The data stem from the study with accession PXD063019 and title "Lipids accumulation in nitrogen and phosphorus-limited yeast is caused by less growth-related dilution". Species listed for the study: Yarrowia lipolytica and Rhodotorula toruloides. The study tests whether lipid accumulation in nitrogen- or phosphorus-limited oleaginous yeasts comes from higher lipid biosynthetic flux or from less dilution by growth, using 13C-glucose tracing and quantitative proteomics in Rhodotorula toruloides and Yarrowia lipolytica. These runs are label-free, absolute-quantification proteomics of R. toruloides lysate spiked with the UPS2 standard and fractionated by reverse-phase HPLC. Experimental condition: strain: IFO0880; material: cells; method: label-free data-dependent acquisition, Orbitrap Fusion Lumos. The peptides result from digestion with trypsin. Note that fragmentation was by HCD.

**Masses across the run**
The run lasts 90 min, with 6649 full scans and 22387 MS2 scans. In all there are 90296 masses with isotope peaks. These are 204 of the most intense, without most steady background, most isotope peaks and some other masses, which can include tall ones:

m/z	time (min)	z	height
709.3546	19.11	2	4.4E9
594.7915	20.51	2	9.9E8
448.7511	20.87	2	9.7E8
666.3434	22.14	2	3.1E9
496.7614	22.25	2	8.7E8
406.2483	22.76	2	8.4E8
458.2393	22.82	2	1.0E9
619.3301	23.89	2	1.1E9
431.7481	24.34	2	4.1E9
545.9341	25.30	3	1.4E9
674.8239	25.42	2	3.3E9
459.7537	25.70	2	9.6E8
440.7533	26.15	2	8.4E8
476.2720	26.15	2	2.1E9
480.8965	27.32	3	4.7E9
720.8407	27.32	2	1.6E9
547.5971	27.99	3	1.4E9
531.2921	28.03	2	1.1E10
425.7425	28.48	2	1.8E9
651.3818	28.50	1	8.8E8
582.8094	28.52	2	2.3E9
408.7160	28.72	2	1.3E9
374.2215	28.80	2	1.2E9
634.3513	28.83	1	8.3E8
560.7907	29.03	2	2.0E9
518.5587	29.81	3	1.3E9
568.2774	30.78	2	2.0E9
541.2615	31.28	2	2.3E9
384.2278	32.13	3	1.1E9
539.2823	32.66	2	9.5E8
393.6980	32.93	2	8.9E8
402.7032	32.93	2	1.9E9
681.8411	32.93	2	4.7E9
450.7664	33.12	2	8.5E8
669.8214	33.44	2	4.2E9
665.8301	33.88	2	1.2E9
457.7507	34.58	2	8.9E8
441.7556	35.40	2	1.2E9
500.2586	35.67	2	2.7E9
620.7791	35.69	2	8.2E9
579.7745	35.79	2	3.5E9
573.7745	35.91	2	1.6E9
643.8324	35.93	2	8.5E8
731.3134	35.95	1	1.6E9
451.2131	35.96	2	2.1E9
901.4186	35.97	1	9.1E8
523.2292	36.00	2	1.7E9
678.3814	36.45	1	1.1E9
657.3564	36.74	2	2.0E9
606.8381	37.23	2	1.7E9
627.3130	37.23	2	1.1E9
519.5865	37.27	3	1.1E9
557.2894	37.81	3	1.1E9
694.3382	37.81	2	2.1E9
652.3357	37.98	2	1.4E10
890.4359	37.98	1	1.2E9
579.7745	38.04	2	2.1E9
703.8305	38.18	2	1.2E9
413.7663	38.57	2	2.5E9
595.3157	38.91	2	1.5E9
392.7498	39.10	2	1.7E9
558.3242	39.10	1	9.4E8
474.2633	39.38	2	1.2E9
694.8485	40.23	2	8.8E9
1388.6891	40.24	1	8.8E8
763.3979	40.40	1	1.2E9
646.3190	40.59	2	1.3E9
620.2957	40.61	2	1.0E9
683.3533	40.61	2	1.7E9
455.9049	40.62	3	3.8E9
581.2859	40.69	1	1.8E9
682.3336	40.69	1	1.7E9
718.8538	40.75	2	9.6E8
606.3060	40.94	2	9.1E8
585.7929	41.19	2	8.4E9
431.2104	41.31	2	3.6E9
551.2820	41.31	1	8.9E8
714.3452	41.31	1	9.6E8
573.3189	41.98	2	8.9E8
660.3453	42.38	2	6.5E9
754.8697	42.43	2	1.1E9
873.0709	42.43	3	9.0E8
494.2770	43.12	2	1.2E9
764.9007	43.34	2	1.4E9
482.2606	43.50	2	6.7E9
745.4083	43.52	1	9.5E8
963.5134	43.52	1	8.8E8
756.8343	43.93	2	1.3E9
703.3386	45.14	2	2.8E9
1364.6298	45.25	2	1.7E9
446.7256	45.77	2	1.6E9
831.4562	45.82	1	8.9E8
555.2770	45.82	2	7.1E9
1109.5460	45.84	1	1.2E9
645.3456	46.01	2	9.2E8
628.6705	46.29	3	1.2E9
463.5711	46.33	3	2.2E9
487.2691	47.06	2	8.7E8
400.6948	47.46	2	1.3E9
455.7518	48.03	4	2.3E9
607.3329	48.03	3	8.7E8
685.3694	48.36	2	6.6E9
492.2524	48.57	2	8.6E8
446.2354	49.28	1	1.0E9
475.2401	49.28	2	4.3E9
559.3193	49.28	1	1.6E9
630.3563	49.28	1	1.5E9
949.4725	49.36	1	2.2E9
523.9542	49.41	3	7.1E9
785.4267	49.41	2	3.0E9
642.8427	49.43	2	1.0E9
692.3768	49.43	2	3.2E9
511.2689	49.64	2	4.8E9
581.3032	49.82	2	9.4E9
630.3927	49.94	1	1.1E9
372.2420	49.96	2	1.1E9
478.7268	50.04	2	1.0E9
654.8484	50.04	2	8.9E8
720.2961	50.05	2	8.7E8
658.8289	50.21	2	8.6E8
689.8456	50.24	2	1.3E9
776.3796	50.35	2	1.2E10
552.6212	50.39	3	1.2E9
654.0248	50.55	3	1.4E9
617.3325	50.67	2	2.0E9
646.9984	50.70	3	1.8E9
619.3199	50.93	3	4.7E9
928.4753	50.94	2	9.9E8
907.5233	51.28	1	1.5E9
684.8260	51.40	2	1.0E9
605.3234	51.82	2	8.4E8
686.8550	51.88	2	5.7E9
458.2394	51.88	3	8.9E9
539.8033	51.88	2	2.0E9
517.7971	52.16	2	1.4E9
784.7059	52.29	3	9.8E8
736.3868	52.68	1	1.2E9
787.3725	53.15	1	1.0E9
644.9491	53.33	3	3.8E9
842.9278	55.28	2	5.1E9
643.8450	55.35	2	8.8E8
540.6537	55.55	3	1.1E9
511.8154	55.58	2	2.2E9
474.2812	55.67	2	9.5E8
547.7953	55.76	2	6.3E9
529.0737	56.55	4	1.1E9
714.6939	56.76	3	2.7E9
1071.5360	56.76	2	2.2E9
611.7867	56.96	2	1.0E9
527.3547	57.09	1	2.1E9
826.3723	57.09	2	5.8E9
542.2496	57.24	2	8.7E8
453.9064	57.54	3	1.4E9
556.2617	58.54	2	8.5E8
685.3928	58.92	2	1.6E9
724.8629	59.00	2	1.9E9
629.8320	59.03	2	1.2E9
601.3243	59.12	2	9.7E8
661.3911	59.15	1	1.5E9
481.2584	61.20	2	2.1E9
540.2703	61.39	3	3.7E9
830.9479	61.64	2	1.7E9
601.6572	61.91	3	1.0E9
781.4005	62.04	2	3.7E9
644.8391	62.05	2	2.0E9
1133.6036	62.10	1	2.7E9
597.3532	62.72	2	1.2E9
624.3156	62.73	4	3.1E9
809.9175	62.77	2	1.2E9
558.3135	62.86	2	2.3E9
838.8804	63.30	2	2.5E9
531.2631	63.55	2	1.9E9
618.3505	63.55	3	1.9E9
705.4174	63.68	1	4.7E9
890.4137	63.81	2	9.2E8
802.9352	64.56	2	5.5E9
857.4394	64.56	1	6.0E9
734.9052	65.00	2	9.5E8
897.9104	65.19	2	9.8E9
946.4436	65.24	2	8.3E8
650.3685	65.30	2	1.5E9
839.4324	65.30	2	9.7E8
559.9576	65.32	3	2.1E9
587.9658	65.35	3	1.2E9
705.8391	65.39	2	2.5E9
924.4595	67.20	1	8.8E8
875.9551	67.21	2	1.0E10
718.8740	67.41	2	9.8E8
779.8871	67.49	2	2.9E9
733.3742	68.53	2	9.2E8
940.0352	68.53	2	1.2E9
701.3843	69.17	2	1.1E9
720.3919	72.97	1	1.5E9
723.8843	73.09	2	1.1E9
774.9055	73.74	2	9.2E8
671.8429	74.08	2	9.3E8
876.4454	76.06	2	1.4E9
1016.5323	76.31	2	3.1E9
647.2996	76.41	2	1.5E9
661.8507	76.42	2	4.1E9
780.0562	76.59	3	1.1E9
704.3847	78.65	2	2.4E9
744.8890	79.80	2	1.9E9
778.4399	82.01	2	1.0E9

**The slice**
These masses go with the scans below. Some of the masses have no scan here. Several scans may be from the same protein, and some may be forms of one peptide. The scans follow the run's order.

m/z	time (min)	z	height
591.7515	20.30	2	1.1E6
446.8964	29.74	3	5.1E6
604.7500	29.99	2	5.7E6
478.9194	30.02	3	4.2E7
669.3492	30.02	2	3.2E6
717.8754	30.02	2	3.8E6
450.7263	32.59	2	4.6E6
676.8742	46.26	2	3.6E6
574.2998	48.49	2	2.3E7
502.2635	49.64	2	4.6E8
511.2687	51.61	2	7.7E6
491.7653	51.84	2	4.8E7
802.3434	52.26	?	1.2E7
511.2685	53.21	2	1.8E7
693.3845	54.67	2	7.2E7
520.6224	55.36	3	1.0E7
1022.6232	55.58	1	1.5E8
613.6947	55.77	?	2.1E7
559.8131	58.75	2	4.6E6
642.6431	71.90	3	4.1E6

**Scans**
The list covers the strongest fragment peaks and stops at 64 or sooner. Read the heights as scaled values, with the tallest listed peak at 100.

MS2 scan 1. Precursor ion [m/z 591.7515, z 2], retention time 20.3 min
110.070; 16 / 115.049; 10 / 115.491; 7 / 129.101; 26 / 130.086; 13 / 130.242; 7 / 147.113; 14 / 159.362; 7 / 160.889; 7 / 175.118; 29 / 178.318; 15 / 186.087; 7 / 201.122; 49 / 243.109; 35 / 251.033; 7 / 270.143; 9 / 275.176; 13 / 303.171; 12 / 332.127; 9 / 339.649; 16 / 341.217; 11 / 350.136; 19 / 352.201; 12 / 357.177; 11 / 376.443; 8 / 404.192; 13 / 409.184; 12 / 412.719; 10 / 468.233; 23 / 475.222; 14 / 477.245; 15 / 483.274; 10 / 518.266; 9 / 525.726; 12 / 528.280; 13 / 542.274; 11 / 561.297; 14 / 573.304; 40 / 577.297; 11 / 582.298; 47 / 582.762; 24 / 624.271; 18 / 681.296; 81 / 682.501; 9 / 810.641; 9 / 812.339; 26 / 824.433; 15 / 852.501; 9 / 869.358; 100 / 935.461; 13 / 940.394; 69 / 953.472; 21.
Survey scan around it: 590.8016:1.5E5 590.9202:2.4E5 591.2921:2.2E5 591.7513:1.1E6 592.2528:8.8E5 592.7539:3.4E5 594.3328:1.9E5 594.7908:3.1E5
Fragment matches: 175.118 is y1 +R, 404.192 is y4 +GGD, 624.271 is y6 +GY, 681.296 is y7 +G, 812.339 is y8 +M, 869.358 is y9 +G, 940.394 is y10 +A, 115.049 is b2 +GG, 243.109 is b3 +Q, 525.726 is y11-H2O(2+)
Sequence: GGQAGMGGYGGDR
Reliability: 99%
Source protein: Etoposide-induced protein 2.4 (EI24)-domain containing protein (FGENESH: predicted gene_7.241, A0A0K3CHN2)

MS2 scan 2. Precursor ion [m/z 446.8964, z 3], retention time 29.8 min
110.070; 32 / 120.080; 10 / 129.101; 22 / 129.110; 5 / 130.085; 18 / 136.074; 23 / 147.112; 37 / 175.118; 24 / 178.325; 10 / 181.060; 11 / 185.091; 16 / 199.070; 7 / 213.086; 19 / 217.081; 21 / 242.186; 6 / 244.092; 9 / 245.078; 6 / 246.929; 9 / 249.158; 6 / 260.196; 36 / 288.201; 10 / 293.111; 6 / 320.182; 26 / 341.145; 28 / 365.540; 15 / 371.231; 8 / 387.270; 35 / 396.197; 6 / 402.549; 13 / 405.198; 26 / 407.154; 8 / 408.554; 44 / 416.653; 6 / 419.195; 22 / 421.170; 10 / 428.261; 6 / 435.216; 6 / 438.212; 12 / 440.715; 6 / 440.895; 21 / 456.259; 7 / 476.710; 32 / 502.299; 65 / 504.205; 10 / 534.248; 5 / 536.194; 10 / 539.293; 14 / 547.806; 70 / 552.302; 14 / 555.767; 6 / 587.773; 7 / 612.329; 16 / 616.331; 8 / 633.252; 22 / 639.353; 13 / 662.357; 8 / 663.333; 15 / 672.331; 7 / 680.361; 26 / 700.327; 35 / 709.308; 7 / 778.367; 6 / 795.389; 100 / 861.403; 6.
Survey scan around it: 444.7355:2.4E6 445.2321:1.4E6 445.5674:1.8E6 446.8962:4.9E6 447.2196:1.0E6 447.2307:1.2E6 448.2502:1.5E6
Fragment matches: 175.118 is y1 +R, 288.201 is y2 +I, 387.270 is y3 +V, 502.299 is y4 +D, 639.353 is y5 +H, 320.182 is y5(2+), 547.806 is y9(2+), 365.540 is y9(3+), 612.329 is y10(2+) +E, 408.554 is y10(3+), 245.078 is b2 +DE, 700.327 is b6, 419.195 is b7(2+) +H, 476.710 is b8(2+) +D, 539.293 is y9-NH3(2+), 217.081 is a2, 672.331 is a6, 440.895 is parent-H2O(3+), 456.259 is int. EGRL, 110.070 is H immonium
Sequence: DEGRLEHDVIR
Reliability: 99%
Source protein: Prolyl endopeptidase (AAT19DRAFT_14232, A0A2T0AB22)

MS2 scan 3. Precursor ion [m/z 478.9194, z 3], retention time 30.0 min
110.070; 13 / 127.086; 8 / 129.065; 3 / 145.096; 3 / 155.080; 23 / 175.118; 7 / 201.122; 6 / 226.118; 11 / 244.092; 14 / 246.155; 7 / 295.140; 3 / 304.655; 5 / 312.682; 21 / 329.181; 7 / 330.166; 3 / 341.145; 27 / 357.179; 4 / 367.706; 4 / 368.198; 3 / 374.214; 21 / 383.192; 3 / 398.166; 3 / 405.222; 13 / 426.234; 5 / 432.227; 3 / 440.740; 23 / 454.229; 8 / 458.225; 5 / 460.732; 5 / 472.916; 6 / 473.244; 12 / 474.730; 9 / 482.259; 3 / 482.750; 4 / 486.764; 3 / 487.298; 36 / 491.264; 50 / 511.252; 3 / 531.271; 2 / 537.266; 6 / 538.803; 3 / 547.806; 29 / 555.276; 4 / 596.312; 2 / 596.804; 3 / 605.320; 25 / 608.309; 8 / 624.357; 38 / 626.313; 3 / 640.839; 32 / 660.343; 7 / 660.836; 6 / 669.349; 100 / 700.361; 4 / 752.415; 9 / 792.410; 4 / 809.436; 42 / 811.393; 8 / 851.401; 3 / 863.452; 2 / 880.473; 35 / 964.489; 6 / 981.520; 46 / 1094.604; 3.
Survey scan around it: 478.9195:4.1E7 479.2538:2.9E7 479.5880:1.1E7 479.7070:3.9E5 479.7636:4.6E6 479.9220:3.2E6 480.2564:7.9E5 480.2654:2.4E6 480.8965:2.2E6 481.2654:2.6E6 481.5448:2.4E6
Fragment matches: 175.118 is y1 +R, 246.155 is y2 +A, 374.214 is y3 +Q, 487.298 is y4 +L, 624.357 is y5 +H, 312.682 is y5(2+), 752.415 is y6 +Q, 809.436 is y7 +G, 405.222 is y7(2+), 880.473 is y8 +A, 440.740 is y8(2+), 981.520 is y9 +T, 491.264 is y9(2+), 1094.604 is y10 +I, 547.806 is y10(2+), 605.320 is y11(2+) +D, 640.839 is y12(2+) +A, 669.349 is y13(2+) +G, 155.080 is b2 +PG, 226.118 is b3 +A, 341.145 is b4 +D, 454.229 is b5 +I, 555.276 is b6 +T, 626.313 is b7 +A, 811.393 is b9 +GQ, 474.730 is b10(2+) +H, 531.271 is b11(2+) +L, 368.198 is y6-NH3(2+), 792.410 is y7-NH3, 863.452 is y8-NH3, 432.227 is y8-NH3(2+), 964.489 is y9-NH3, 482.259 is y9-H2O(2+), 482.750 is y9-NH3(2+), 538.803 is y10-H2O(2+), 596.312 is y11-H2O(2+), 596.804 is y11-NH3(2+), 660.343 is y13-H2O(2+), 660.836 is y13-NH3(2+), 537.266 is b6-H2O, 127.086 is a2, 426.234 is a5, 472.916 is parent-H2O(3+), 473.244 is parent-NH3(3+), 129.065 is int. GA, 244.092 is int. GAD, 330.166 is int. DIT, 357.179 is int. GADI, 110.070 is H immonium
Sequence: PGADITAGQHLQAR
Reliability: 99%
Source protein: Fe2OG dioxygenase domain-containing protein (FGENESH: predicted gene_3.496, A0A0K3C8V4)

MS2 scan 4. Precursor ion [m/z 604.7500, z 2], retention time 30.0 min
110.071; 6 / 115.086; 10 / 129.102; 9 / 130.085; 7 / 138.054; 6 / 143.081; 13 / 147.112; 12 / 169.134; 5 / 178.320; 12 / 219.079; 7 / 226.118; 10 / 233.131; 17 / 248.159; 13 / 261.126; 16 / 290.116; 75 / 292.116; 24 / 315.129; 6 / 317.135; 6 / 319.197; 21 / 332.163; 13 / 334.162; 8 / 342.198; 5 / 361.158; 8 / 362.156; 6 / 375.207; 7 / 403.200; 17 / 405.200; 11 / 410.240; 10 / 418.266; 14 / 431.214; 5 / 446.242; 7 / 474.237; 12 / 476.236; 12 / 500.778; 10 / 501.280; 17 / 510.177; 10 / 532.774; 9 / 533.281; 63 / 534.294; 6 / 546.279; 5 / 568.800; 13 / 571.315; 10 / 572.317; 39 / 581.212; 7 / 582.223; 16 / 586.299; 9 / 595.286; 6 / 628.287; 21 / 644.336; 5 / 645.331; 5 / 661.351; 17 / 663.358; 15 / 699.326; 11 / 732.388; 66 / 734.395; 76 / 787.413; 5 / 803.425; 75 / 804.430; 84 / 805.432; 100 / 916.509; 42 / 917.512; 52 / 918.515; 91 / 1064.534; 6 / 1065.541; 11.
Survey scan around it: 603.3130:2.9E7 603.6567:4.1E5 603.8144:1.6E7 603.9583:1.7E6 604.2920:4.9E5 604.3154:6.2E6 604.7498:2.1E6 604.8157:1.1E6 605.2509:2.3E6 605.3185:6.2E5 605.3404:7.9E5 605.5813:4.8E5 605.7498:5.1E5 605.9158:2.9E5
Fragment matches: -
Sequence: none found

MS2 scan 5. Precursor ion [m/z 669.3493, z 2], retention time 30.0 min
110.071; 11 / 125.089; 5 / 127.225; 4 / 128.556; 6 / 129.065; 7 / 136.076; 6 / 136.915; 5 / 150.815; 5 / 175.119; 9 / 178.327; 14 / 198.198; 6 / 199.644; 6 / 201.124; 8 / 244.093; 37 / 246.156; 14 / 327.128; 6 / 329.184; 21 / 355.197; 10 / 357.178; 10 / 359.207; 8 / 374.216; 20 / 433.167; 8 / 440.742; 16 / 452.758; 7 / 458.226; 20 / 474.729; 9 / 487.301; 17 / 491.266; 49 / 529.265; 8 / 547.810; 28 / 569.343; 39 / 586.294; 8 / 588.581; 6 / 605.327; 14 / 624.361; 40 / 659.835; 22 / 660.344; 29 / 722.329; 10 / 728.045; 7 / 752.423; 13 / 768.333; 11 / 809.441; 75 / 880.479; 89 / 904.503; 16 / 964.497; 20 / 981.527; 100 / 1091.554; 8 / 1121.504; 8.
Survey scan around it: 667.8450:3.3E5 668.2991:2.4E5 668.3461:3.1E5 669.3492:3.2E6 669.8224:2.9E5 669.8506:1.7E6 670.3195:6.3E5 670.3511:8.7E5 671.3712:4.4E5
Compared with scan 3, this peptide measures about 97.05 Da lighter. The two peak together, so the shorter may have broken off the longer in the ion source. Recurring here: scan 3's y6, y7, y8, y8(2+), y9, y9(2+), y10(2+) and y11(2+). Moved by the same mass: scan 3's b3 to 129.065 (b2 here), b4 to 244.093 (b3 here), b5 to 357.178 (b4 here), b6 to 458.226 (b5 here), b7 to 529.265 (b6 here).
Fragment matches: 175.119 is y1 +R, 246.156 is y2 +A, 374.216 is y3 +Q, 487.301 is y4 +L, 624.361 is y5 +H, 752.423 is y6 +Q, 809.441 is y7 +G, 880.479 is y8 +A, 440.742 is y8(2+), 981.527 is y9 +T, 491.266 is y9(2+), 547.810 is y10(2+) +I, 605.327 is y11(2+) +D, 129.065 is b2 +GA, 244.093 is b3 +D, 357.178 is b4 +I, 458.226 is b5 +T, 529.265 is b6 +A, 586.294 is b7 +G, 964.497 is b10 +QHL, 329.184 is a4, 660.344 is parent-H2O(2+), 110.071 is H immonium
Sequence: GADITAGQHLQAR
Reliability: 99%
Source protein: Fe2OG dioxygenase domain-containing protein (FGENESH: predicted gene_3.496, A0A0K3C8V4)

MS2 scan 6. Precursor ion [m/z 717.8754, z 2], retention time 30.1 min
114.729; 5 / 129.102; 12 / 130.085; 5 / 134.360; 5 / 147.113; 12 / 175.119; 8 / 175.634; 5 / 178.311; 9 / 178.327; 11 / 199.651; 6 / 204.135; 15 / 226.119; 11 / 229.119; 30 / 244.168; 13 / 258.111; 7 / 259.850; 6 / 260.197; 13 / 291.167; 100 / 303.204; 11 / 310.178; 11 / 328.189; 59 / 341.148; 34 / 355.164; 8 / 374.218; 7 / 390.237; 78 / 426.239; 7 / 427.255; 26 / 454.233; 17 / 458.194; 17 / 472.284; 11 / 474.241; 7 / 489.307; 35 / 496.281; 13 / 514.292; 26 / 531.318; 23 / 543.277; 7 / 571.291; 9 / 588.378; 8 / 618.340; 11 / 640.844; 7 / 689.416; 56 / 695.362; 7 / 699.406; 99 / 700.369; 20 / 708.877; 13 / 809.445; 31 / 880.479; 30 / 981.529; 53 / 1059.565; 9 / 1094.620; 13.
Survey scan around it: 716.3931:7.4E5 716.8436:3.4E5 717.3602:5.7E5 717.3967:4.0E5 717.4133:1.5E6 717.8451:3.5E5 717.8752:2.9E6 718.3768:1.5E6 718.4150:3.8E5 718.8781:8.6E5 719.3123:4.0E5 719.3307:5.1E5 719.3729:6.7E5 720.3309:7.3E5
The same neutral mass as scan 3, in a different charge state and at about the same time. The peaks in common include that scan's b5, y1, y3, y7, y8, y9, y10 and y12(2+).
Fragment matches: 175.119 is y1 +R, 374.218 is y3 +QA, 809.445 is y7, 880.479 is y8 +A, 981.529 is y9 +T, 1094.620 is y10 +I, 640.844 is y12(2+) +AD, 226.119 is b3 +PGA, 341.148 is b4 +D, 454.233 is b5 +I, 426.239 is a5, 708.877 is parent-H2O(2+)
Sequence: PGADITAGQHLQAR
Reliability: 99%
Source protein: Fe2OG dioxygenase domain-containing protein (FGENESH: predicted gene_3.496, A0A0K3C8V4)

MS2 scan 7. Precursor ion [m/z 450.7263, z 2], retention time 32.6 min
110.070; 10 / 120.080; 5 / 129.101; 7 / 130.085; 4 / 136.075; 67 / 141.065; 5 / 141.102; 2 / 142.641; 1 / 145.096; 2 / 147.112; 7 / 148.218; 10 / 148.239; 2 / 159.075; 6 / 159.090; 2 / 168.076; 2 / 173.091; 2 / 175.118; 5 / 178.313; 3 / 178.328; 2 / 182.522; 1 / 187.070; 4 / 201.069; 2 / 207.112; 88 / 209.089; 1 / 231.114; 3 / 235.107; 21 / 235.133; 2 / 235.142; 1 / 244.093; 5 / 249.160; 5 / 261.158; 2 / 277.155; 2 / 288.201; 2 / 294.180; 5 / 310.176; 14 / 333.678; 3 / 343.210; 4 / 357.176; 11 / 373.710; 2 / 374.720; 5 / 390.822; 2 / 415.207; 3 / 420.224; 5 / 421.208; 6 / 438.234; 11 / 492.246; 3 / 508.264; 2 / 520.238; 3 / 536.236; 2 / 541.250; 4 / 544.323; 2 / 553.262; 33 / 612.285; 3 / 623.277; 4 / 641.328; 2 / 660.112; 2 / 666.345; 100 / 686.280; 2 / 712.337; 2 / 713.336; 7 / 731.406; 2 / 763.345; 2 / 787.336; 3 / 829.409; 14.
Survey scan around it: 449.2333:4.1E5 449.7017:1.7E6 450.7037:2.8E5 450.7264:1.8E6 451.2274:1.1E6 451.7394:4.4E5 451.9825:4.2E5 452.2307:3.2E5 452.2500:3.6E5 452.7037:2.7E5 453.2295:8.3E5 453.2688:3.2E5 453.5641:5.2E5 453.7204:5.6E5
Fragment matches: 147.112 is y1 +K, 310.176 is y2 +Y, 438.234 is y3 +Q, 553.262 is y4 +D, 666.345 is y5 +L, 333.678 is y5(2+), 829.409 is y6 +Y, 415.207 is y6(2+), 235.107 is b2 +AY, 129.101 is y1-H2O, 130.085 is y1-NH3, 420.224 is y3-H2O, 421.208 is y3-NH3, 536.236 is y4-NH3, 207.112 is a2, 244.093 is int. DQ, 249.160 is int. YL-CO, 277.155 is int. YL, 357.176 is int. LDQ, 520.238 is int. YLDQ, 136.075 is Y immonium
Sequence: AYLDQYK
Reliability: 99%
Source protein: Prolyl endopeptidase (AAT19DRAFT_14232, A0A2T0AB22)

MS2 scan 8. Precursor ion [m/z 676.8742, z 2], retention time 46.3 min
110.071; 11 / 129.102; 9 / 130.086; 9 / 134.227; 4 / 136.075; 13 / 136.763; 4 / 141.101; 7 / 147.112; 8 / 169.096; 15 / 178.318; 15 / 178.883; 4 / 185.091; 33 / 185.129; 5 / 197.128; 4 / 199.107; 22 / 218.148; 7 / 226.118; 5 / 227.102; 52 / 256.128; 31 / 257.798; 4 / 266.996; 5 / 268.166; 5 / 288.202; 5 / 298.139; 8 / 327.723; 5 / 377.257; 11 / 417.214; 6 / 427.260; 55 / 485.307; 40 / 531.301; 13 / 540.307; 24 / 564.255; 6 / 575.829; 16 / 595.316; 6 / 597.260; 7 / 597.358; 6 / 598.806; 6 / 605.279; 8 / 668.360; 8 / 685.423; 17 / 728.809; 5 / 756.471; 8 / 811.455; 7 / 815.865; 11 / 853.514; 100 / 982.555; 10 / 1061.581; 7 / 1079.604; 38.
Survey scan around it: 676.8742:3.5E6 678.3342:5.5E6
Fragment matches: 147.112 is y1 +K, 218.148 is y2 +A, 485.307 is y5 +PAV, 685.423 is y7 +SI, 853.514 is y9 +PA, 427.260 is y9(2+), 982.555 is y10 +E, 1079.604 is y11 +P, 540.307 is y11(2+), 575.829 is y12(2+) +A, 129.102 is y1-H2O, 130.086 is y1-NH3, 531.301 is y11-H2O(2+), 185.091 is b2-H2O, 256.128 is b3-H2O, 668.360 is parent-NH3(2+), 141.101 is int. AP-CO, 169.096 is int. AP, 199.107 is int. PE-CO, 227.102 is int. PE, 268.166 is int. PAV, 298.139 is int. APE
Sequence: TTAPEPASIPAVAK
Reliability: 99%
Source protein: BY PROTMAP: gi|472586588|gb|EMS24107.1| Zn(2)-C6 fungal-type transcription factor [Rhodosporidium toruloides NP11] (FGENESH: predicted gene_2.90, A0A0K3C970)

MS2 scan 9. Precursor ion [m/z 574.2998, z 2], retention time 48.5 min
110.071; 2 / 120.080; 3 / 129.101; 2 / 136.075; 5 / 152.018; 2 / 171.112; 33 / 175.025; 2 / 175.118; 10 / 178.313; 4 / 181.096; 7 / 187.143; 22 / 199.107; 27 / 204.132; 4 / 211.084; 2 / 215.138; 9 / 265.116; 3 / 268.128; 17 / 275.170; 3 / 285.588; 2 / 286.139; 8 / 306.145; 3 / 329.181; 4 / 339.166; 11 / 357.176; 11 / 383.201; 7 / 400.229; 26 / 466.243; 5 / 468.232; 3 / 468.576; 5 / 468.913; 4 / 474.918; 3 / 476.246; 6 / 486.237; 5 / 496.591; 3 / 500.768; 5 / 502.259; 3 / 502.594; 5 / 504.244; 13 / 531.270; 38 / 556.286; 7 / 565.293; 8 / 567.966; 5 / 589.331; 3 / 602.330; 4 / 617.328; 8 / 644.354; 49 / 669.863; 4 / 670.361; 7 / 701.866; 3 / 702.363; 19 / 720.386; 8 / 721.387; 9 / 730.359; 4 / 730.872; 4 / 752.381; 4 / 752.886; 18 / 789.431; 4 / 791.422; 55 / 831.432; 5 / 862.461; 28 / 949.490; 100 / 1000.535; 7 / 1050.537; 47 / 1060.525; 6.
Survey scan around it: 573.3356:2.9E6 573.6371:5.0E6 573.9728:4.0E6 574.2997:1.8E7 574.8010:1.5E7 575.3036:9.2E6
Fragment matches: 175.118 is y1 +R, 400.229 is y3 +PQ, 531.270 is y4 +M, 644.354 is y5 +I, 791.422 is y6 +F, 862.461 is y7 +A, 949.490 is y8 +S, 1050.537 is y9 +T, 199.107 is b2 +PT, 286.139 is b3 +S, 357.176 is b4 +A, 504.244 is b5 +F, 617.328 is b6 +I, 383.201 is y3-NH3, 466.243 is y8-H2O(2+), 181.096 is b2-H2O, 268.128 is b3-H2O, 339.166 is b4-H2O, 486.237 is b5-H2O, 730.359 is b7-H2O, 171.112 is a2, 329.181 is a4, 476.246 is a5, 589.331 is a6, 565.293 is parent-H2O(2+), 306.145 is int. SAF, 120.080 is F immonium
Sequence: PTSAFIMPQR
Reliability: 99%
Source protein: Phosphatidylinositol-glycan biosynthesis class S protein-domain containing protein (FGENESH: predicted gene_3.275, A0A0K3CAQ4)

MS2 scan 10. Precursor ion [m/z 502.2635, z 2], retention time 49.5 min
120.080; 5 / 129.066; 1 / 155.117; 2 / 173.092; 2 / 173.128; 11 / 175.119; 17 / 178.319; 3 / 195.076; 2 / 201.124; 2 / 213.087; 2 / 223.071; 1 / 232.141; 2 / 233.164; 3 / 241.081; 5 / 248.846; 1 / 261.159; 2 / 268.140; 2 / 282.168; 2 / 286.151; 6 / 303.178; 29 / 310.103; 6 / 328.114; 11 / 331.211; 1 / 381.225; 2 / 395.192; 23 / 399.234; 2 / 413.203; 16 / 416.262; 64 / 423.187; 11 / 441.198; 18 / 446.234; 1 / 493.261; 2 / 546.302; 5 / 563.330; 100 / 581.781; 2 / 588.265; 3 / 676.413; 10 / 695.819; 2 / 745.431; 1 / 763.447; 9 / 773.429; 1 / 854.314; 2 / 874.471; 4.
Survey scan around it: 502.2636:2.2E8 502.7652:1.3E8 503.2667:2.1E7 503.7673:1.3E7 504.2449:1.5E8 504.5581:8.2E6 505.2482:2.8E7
Fragment matches: 175.119 is y1 +R, 303.178 is y2 +Q, 416.262 is y3 +L, 563.330 is y4 +F, 282.168 is y4(2+), 676.413 is y5 +L, 763.447 is y6 +S, 874.471 is y7 +E(-18.01), 241.081 is b2 +EE(-18.01), 328.114 is b3 +S, 441.198 is b4 +L, 588.265 is b5 +F, 286.151 is y2-NH3, 399.234 is y3-NH3, 546.302 is y4-NH3, 745.431 is y6-H2O, 223.071 is b2-H2O, 310.103 is b3-H2O, 423.187 is b4-H2O, 213.087 is a2, 413.203 is a4, 493.261 is parent-H2O(2+), 173.128 is int. SL-CO, 201.124 is int. SL, 233.164 is int. LF-CO, 261.159 is int. LF, 120.080 is F immonium
Sequence: EE(-18.01)SLFLQR
Reliability: 50%
Could also be: E(-18.01)ESLFLQR (prob. 35%)
Positional isomers that this scan does not fully resolve.
Source protein: 60S ribosomal protein l24 (Rt10032_c12g4751, A0A511KMJ6)

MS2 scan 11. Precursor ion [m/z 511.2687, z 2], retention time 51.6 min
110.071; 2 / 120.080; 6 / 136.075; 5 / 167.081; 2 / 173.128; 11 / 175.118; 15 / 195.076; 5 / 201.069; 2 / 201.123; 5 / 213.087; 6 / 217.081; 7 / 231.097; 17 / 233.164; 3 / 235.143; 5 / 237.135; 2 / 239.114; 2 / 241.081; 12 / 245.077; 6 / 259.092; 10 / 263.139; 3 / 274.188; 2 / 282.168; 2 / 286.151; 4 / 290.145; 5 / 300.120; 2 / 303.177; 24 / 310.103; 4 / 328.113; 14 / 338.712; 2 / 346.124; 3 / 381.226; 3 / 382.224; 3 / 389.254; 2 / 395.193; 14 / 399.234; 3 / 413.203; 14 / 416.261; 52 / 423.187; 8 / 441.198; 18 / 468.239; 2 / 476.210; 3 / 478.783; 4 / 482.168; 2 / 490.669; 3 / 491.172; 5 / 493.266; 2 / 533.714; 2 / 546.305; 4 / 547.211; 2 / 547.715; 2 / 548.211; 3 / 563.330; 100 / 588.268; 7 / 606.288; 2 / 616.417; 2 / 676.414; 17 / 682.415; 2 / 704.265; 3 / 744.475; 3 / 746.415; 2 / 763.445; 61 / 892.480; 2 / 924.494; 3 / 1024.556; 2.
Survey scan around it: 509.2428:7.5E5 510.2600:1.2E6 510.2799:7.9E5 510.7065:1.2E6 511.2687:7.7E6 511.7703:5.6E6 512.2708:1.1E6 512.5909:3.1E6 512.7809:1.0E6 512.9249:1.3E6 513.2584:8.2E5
Fragment matches: 175.118 is y1 +R, 303.177 is y2 +Q, 416.261 is y3 +L, 563.330 is y4 +F, 282.168 is y4(2+), 676.414 is y5 +L, 338.712 is y5(2+), 763.445 is y6 +S, 382.224 is y6(2+), 892.480 is y7 +E, 259.092 is b2 +EE, 346.124 is b3 +S, 286.151 is y2-NH3, 399.234 is y3-NH3, 546.305 is y4-NH3, 746.415 is y6-NH3, 241.081 is b2-H2O, 328.113 is b3-H2O, 441.198 is b4-H2O, 588.268 is b5-H2O, 231.097 is a2, 173.128 is int. SL-CO, 201.123 is int. SL, 217.081 is int. ES, 120.080 is F immonium
Sequence: EESLFLQR
Reliability: 99%
Source protein: 60S ribosomal protein l24 (Rt10032_c12g4751, A0A511KMJ6)

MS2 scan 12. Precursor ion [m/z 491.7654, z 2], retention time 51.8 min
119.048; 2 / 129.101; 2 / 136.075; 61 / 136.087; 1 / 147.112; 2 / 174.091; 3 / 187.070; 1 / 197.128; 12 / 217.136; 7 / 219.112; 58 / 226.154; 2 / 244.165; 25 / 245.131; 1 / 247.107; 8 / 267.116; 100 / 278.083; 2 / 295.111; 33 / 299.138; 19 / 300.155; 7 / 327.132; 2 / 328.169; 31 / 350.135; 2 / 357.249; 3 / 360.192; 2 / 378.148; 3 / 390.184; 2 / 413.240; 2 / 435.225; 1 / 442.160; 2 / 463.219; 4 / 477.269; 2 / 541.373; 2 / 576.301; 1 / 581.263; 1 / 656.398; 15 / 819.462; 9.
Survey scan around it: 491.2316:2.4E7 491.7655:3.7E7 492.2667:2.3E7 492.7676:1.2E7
Fragment matches: 147.112 is y1 +K, 244.165 is y2 +P, 357.249 is y3 +I, 541.373 is y5 +AL, 656.398 is y6 +D, 819.462 is y7 +Y, 327.132 is b2 +YY, 442.160 is b3 +D, 129.101 is y1-H2O, 226.154 is y2-H2O, 299.138 is a2, 300.155 is int. DAL, 350.135 is int. YDA, 413.240 is int. DALI, 463.219 is int. YDAL, 136.075 is Y immonium
Sequence: YYDALIPK
Reliability: 99%
Source protein: Monooxygenase (AAT19DRAFT_9553, A0A2T0A2H6)

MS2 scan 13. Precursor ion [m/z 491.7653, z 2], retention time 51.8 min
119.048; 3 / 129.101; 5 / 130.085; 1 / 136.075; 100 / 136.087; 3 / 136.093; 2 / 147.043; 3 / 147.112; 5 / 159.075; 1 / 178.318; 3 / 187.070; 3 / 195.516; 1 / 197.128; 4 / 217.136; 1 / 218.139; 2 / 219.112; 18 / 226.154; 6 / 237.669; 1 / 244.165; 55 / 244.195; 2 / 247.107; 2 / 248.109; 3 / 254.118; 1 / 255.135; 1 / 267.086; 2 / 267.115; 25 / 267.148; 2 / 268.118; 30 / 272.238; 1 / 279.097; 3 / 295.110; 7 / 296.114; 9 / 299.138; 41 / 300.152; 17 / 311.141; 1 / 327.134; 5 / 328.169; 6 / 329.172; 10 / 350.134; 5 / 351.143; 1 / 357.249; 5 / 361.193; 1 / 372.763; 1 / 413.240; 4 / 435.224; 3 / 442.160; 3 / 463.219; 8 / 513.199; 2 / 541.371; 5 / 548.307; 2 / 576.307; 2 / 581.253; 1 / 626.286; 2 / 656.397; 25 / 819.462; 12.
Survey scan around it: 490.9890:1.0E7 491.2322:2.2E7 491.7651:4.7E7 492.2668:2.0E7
The same precursor as scan 12 and at about the same time. Recurring here: that scan's b2, b3, y1, y2, y3, y5, y6 and y7.
Fragment matches: 147.112 is y1 +K, 244.165 is y2 +P, 357.249 is y3 +I, 541.371 is y5 +AL, 656.397 is y6 +D, 819.462 is y7 +Y, 327.134 is b2 +YY, 442.160 is b3 +D, 513.199 is b4 +A, 626.286 is b5 +L, 129.101 is y1-H2O, 130.085 is y1-NH3, 226.154 is y2-H2O, 299.138 is a2, 159.075 is int. DA-CO, 187.070 is int. DA, 279.097 is int. YD, 350.134 is int. YDA, 413.240 is int. DALI, 463.219 is int. YDAL, 136.075 is Y immonium
Sequence: YYDALIPK
Reliability: 99%
Source protein: Monooxygenase (AAT19DRAFT_9553, A0A2T0A2H6)

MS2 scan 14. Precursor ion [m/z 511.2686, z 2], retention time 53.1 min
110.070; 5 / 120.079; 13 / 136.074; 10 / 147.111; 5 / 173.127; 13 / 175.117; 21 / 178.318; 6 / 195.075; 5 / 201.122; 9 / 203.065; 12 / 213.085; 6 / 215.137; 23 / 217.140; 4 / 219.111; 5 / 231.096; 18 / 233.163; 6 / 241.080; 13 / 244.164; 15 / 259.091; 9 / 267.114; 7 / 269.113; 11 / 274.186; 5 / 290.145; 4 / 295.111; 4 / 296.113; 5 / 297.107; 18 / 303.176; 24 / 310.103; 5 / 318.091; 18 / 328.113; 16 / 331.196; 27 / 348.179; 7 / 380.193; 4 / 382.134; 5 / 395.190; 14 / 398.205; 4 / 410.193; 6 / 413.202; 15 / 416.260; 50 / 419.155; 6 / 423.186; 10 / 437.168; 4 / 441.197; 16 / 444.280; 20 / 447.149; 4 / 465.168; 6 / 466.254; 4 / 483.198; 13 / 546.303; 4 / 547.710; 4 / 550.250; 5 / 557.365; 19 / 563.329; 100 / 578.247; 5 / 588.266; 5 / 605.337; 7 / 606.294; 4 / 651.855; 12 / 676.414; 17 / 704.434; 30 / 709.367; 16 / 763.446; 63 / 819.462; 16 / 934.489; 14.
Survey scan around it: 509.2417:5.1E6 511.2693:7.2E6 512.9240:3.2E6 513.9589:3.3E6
Same precursor as scan 11, but 2 min later. Recurring here: scan 11's b2, y1, y2, y3, y4, y5 and y6.
Fragment matches: 175.117 is y1 +R, 303.176 is y2 +Q, 416.260 is y3 +L, 563.329 is y4 +F, 676.414 is y5 +L, 763.446 is y6 +S, 259.091 is b2 +EE, 546.303 is y4-NH3, 241.080 is b2-H2O, 328.113 is b3-H2O, 441.197 is b4-H2O, 588.266 is b5-H2O, 231.096 is a2, 173.127 is int. SL-CO, 201.122 is int. SL, 120.079 is F immonium
Sequence: EESLFLQR
Reliability: 99%
Source protein: 60S ribosomal protein l24 (Rt10032_c12g4751, A0A511KMJ6)

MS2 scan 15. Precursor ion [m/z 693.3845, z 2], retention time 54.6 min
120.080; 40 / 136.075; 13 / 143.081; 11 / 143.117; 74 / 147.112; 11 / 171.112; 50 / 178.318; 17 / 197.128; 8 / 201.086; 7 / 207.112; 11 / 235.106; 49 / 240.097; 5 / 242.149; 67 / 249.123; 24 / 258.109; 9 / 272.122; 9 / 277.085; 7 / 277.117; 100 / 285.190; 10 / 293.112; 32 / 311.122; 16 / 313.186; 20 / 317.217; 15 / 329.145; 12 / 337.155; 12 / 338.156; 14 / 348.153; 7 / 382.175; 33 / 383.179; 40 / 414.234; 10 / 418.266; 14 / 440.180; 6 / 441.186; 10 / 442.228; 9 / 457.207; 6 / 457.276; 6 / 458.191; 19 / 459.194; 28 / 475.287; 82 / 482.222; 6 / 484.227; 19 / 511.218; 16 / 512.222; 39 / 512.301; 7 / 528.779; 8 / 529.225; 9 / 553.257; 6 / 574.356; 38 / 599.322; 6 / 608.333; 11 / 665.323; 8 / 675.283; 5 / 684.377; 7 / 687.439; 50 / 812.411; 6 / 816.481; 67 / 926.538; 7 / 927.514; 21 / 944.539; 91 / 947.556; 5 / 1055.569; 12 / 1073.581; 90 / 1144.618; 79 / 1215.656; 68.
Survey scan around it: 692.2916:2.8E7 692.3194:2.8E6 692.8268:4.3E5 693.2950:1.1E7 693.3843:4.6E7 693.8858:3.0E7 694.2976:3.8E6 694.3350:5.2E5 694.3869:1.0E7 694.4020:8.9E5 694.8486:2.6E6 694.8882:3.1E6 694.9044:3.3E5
Fragment matches: 147.112 is y1 +K, 317.217 is y3 +GI, 418.266 is y4 +T, 475.287 is y5 +G, 574.356 is y6 +V, 687.439 is y7 +L, 816.481 is y8 +E, 944.539 is y9 +Q, 1073.581 is y10 +E, 1144.618 is y11 +A, 1215.656 is y12 +A, 608.333 is y12(2+), 171.112 is b2 +GI, 242.149 is b3 +A, 313.186 is b4 +A, 442.228 is b5 +E, 812.411 is b8 +QEL, 457.276 is y5-H2O, 926.538 is y9-H2O, 927.514 is y9-NH3, 1055.569 is y10-H2O, 528.779 is y10-NH3(2+), 599.322 is y12-H2O(2+), 553.257 is b6-NH3, 143.117 is a2, 285.190 is a4, 414.234 is a5, 684.377 is parent-H2O(2+), 143.081 is int. AA, 201.086 is int. AE, 240.097 is int. EQ-H2O, 258.109 is int. EQ, 272.122 is int. AAE, 329.145 is int. AEQ, 458.191 is int. AEQE
Sequence: GIAAEQELVGTGIK
Reliability: 99%
Source protein: RHTO0S08e03884g1_1 (RHTO0S_08e03884g, A0A061B6Z3)

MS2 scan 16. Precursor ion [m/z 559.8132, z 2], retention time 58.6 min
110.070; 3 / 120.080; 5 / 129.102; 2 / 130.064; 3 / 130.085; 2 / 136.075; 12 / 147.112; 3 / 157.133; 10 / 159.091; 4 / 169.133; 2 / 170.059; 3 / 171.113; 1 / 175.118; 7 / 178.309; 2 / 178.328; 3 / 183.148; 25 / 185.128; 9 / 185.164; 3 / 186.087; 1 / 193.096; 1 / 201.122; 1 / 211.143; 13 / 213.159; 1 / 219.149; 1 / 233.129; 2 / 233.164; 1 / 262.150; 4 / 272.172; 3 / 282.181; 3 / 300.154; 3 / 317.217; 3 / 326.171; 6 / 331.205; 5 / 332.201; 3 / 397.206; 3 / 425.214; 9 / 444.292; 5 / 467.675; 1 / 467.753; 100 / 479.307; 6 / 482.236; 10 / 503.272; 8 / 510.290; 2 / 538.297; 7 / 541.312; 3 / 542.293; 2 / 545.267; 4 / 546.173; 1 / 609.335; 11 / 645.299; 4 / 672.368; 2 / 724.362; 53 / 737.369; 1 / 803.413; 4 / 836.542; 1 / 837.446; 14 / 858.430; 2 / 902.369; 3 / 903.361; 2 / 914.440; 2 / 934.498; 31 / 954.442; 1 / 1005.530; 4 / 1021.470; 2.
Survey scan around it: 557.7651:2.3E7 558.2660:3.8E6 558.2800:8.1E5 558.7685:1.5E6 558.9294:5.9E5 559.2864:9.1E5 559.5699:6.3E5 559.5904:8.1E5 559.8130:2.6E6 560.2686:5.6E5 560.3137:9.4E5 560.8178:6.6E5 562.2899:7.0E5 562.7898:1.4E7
Fragment matches: 175.118 is y1 +R, 262.150 is y2 +S, 425.214 is y3 +Y, 538.297 is y4 +I, 609.335 is y5 +A, 724.362 is y6 +D, 837.446 is y7 +I, 934.498 is y8 +P, 467.753 is y8(2+), 1005.530 is y9 +A, 503.272 is y9(2+), 185.128 is b2 +IA, 282.181 is b3 +P, 510.290 is b5 +ID, 157.133 is a2, 183.148 is int. PI-CO, 211.143 is int. PI, 300.154 is int. IDA, 326.171 is int. PID, 397.206 is int. APID, 136.075 is Y immonium
Sequence: IAPIDAIYSR
Reliability: 99%
Source protein: DNA mismatch repair protein (FGENESH: predicted gene_2.288, A0A0K3C8R2)

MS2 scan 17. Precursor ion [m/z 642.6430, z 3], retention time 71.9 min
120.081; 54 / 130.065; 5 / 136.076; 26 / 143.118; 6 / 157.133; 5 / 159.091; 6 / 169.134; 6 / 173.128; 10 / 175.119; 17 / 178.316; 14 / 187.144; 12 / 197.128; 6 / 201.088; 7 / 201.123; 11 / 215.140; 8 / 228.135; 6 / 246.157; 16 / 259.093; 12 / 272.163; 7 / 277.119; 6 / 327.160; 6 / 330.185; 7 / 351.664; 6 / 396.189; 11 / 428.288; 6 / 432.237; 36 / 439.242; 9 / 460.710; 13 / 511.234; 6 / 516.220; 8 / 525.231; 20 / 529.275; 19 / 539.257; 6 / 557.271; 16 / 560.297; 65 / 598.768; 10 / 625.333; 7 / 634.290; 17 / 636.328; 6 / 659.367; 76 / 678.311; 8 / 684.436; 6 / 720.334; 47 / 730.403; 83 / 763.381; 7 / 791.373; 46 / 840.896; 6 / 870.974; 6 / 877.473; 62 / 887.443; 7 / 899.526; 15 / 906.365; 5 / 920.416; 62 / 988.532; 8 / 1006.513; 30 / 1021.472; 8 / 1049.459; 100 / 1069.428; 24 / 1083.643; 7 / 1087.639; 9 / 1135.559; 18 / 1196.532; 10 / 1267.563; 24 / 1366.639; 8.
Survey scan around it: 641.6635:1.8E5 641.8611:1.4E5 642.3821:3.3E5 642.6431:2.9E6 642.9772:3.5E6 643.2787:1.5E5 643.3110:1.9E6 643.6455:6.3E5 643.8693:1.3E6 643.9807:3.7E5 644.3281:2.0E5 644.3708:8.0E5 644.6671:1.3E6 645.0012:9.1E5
Fragment matches: 175.119 is y1 +R, 246.157 is y2 +A, 432.237 is y3 +W, 560.297 is y4 +Q, 659.367 is y5 +V, 330.185 is y5(2+), 730.403 is y6 +A, 877.473 is y7 +F, 439.242 is y7(2+), 1006.513 is y8 +E, 1135.559 is y9 +E, 557.271 is b5, 720.334 is b6 +Y, 791.373 is b7 +A, 396.189 is b7(2+), 920.416 is b8 +E, 460.710 is b8(2+), 1049.459 is b9 +E, 525.231 is b9(2+), 1196.532 is b10 +F, 598.768 is b10(2+), 1267.563 is b11 +A, 634.290 is b11(2+), 1366.639 is b12 +V, 840.896 is b14(2+) +QW, 539.257 is b5-H2O, 351.664 is b6-H2O(2+), 516.220 is b9-H2O(2+), 529.275 is a5, 763.381 is a7, 201.088 is int. AE, 228.135 is int. VQ, 259.093 is int. EE, 277.119 is int. EF, 120.081 is F immonium, 136.076 is Y immonium, 159.091 is W immonium
Sequence: RSPESYAEEFAVQWAR
Reliability: 99%
Source protein: RHTO0S08e03884g1_1 (RHTO0S_08e03884g, A0A061B6Z3)

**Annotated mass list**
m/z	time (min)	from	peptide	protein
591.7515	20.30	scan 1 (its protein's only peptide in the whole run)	GGQAGMGGYGGDR	Etoposide-induced protein 2.4 (EI24)-domain containing protein (A0A0K3CHN2) (rests on one peptide)
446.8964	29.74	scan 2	DEGRLEHDVIR	Prolyl endopeptidase (A0A2T0AB22)
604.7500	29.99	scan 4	no label	-
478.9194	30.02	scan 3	PGADITAGQHLQAR	Fe2OG dioxygenase domain-containing protein (A0A0K3C8V4)
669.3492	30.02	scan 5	GADITAGQHLQAR	Fe2OG dioxygenase domain-containing protein (A0A0K3C8V4)
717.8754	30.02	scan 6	PGADITAGQHLQAR	Fe2OG dioxygenase domain-containing protein (A0A0K3C8V4)
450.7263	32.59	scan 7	AYLDQYK	Prolyl endopeptidase (A0A2T0AB22)
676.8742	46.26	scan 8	TTAPEPASIPAVAK	BY PROTMAP: gi|472586588|gb|EMS24107.1| Zn(2)-C6 fungal-type transcription factor [Rhodosporidium toruloides NP11] (A0A0K3C970)
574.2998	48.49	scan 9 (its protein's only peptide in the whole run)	PTSAFIMPQR	Phosphatidylinositol-glycan biosynthesis class S protein-domain containing protein (A0A0K3CAQ4) (rests on one peptide)
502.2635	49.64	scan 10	EE(-18.01)SLFLQR (site uncertain)	60S ribosomal protein l24 (A0A511KMJ6)
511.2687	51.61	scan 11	EESLFLQR	60S ribosomal protein l24 (A0A511KMJ6)
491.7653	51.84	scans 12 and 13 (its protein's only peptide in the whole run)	YYDALIPK	Monooxygenase (A0A2T0A2H6) (rests on one peptide)
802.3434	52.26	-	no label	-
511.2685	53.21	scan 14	EESLFLQR	60S ribosomal protein l24 (A0A511KMJ6)
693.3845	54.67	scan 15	GIAAEQELVGTGIK	RHTO0S08e03884g1_1 (A0A061B6Z3)
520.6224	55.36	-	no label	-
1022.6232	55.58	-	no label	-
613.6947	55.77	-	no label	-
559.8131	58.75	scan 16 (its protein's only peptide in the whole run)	IAPIDAIYSR	DNA mismatch repair protein (A0A0K3C8R2) (rests on one peptide)
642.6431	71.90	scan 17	RSPESYAEEFAVQWAR	RHTO0S08e03884g1_1 (A0A061B6Z3)

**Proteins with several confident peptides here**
- Scans 2 and 7: 2 peptides of Prolyl endopeptidase (AAT19DRAFT_14232, A0A2T0AB22). These scans cover residues 109-115 and 238-248 of its 796 residues.
- Scans 3, 5 and 6: 2 peptides of Fe2OG dioxygenase domain-containing protein (FGENESH: predicted gene_3.496, A0A0K3C8V4). These scans cover residues 309-322 of its 334 residues.
- Scans 15 and 17: 2 peptides of RHTO0S08e03884g1_1 (RHTO0S_08e03884g, A0A061B6Z3). These scans cover residues 58-73 and 237-250 of its 950 residues.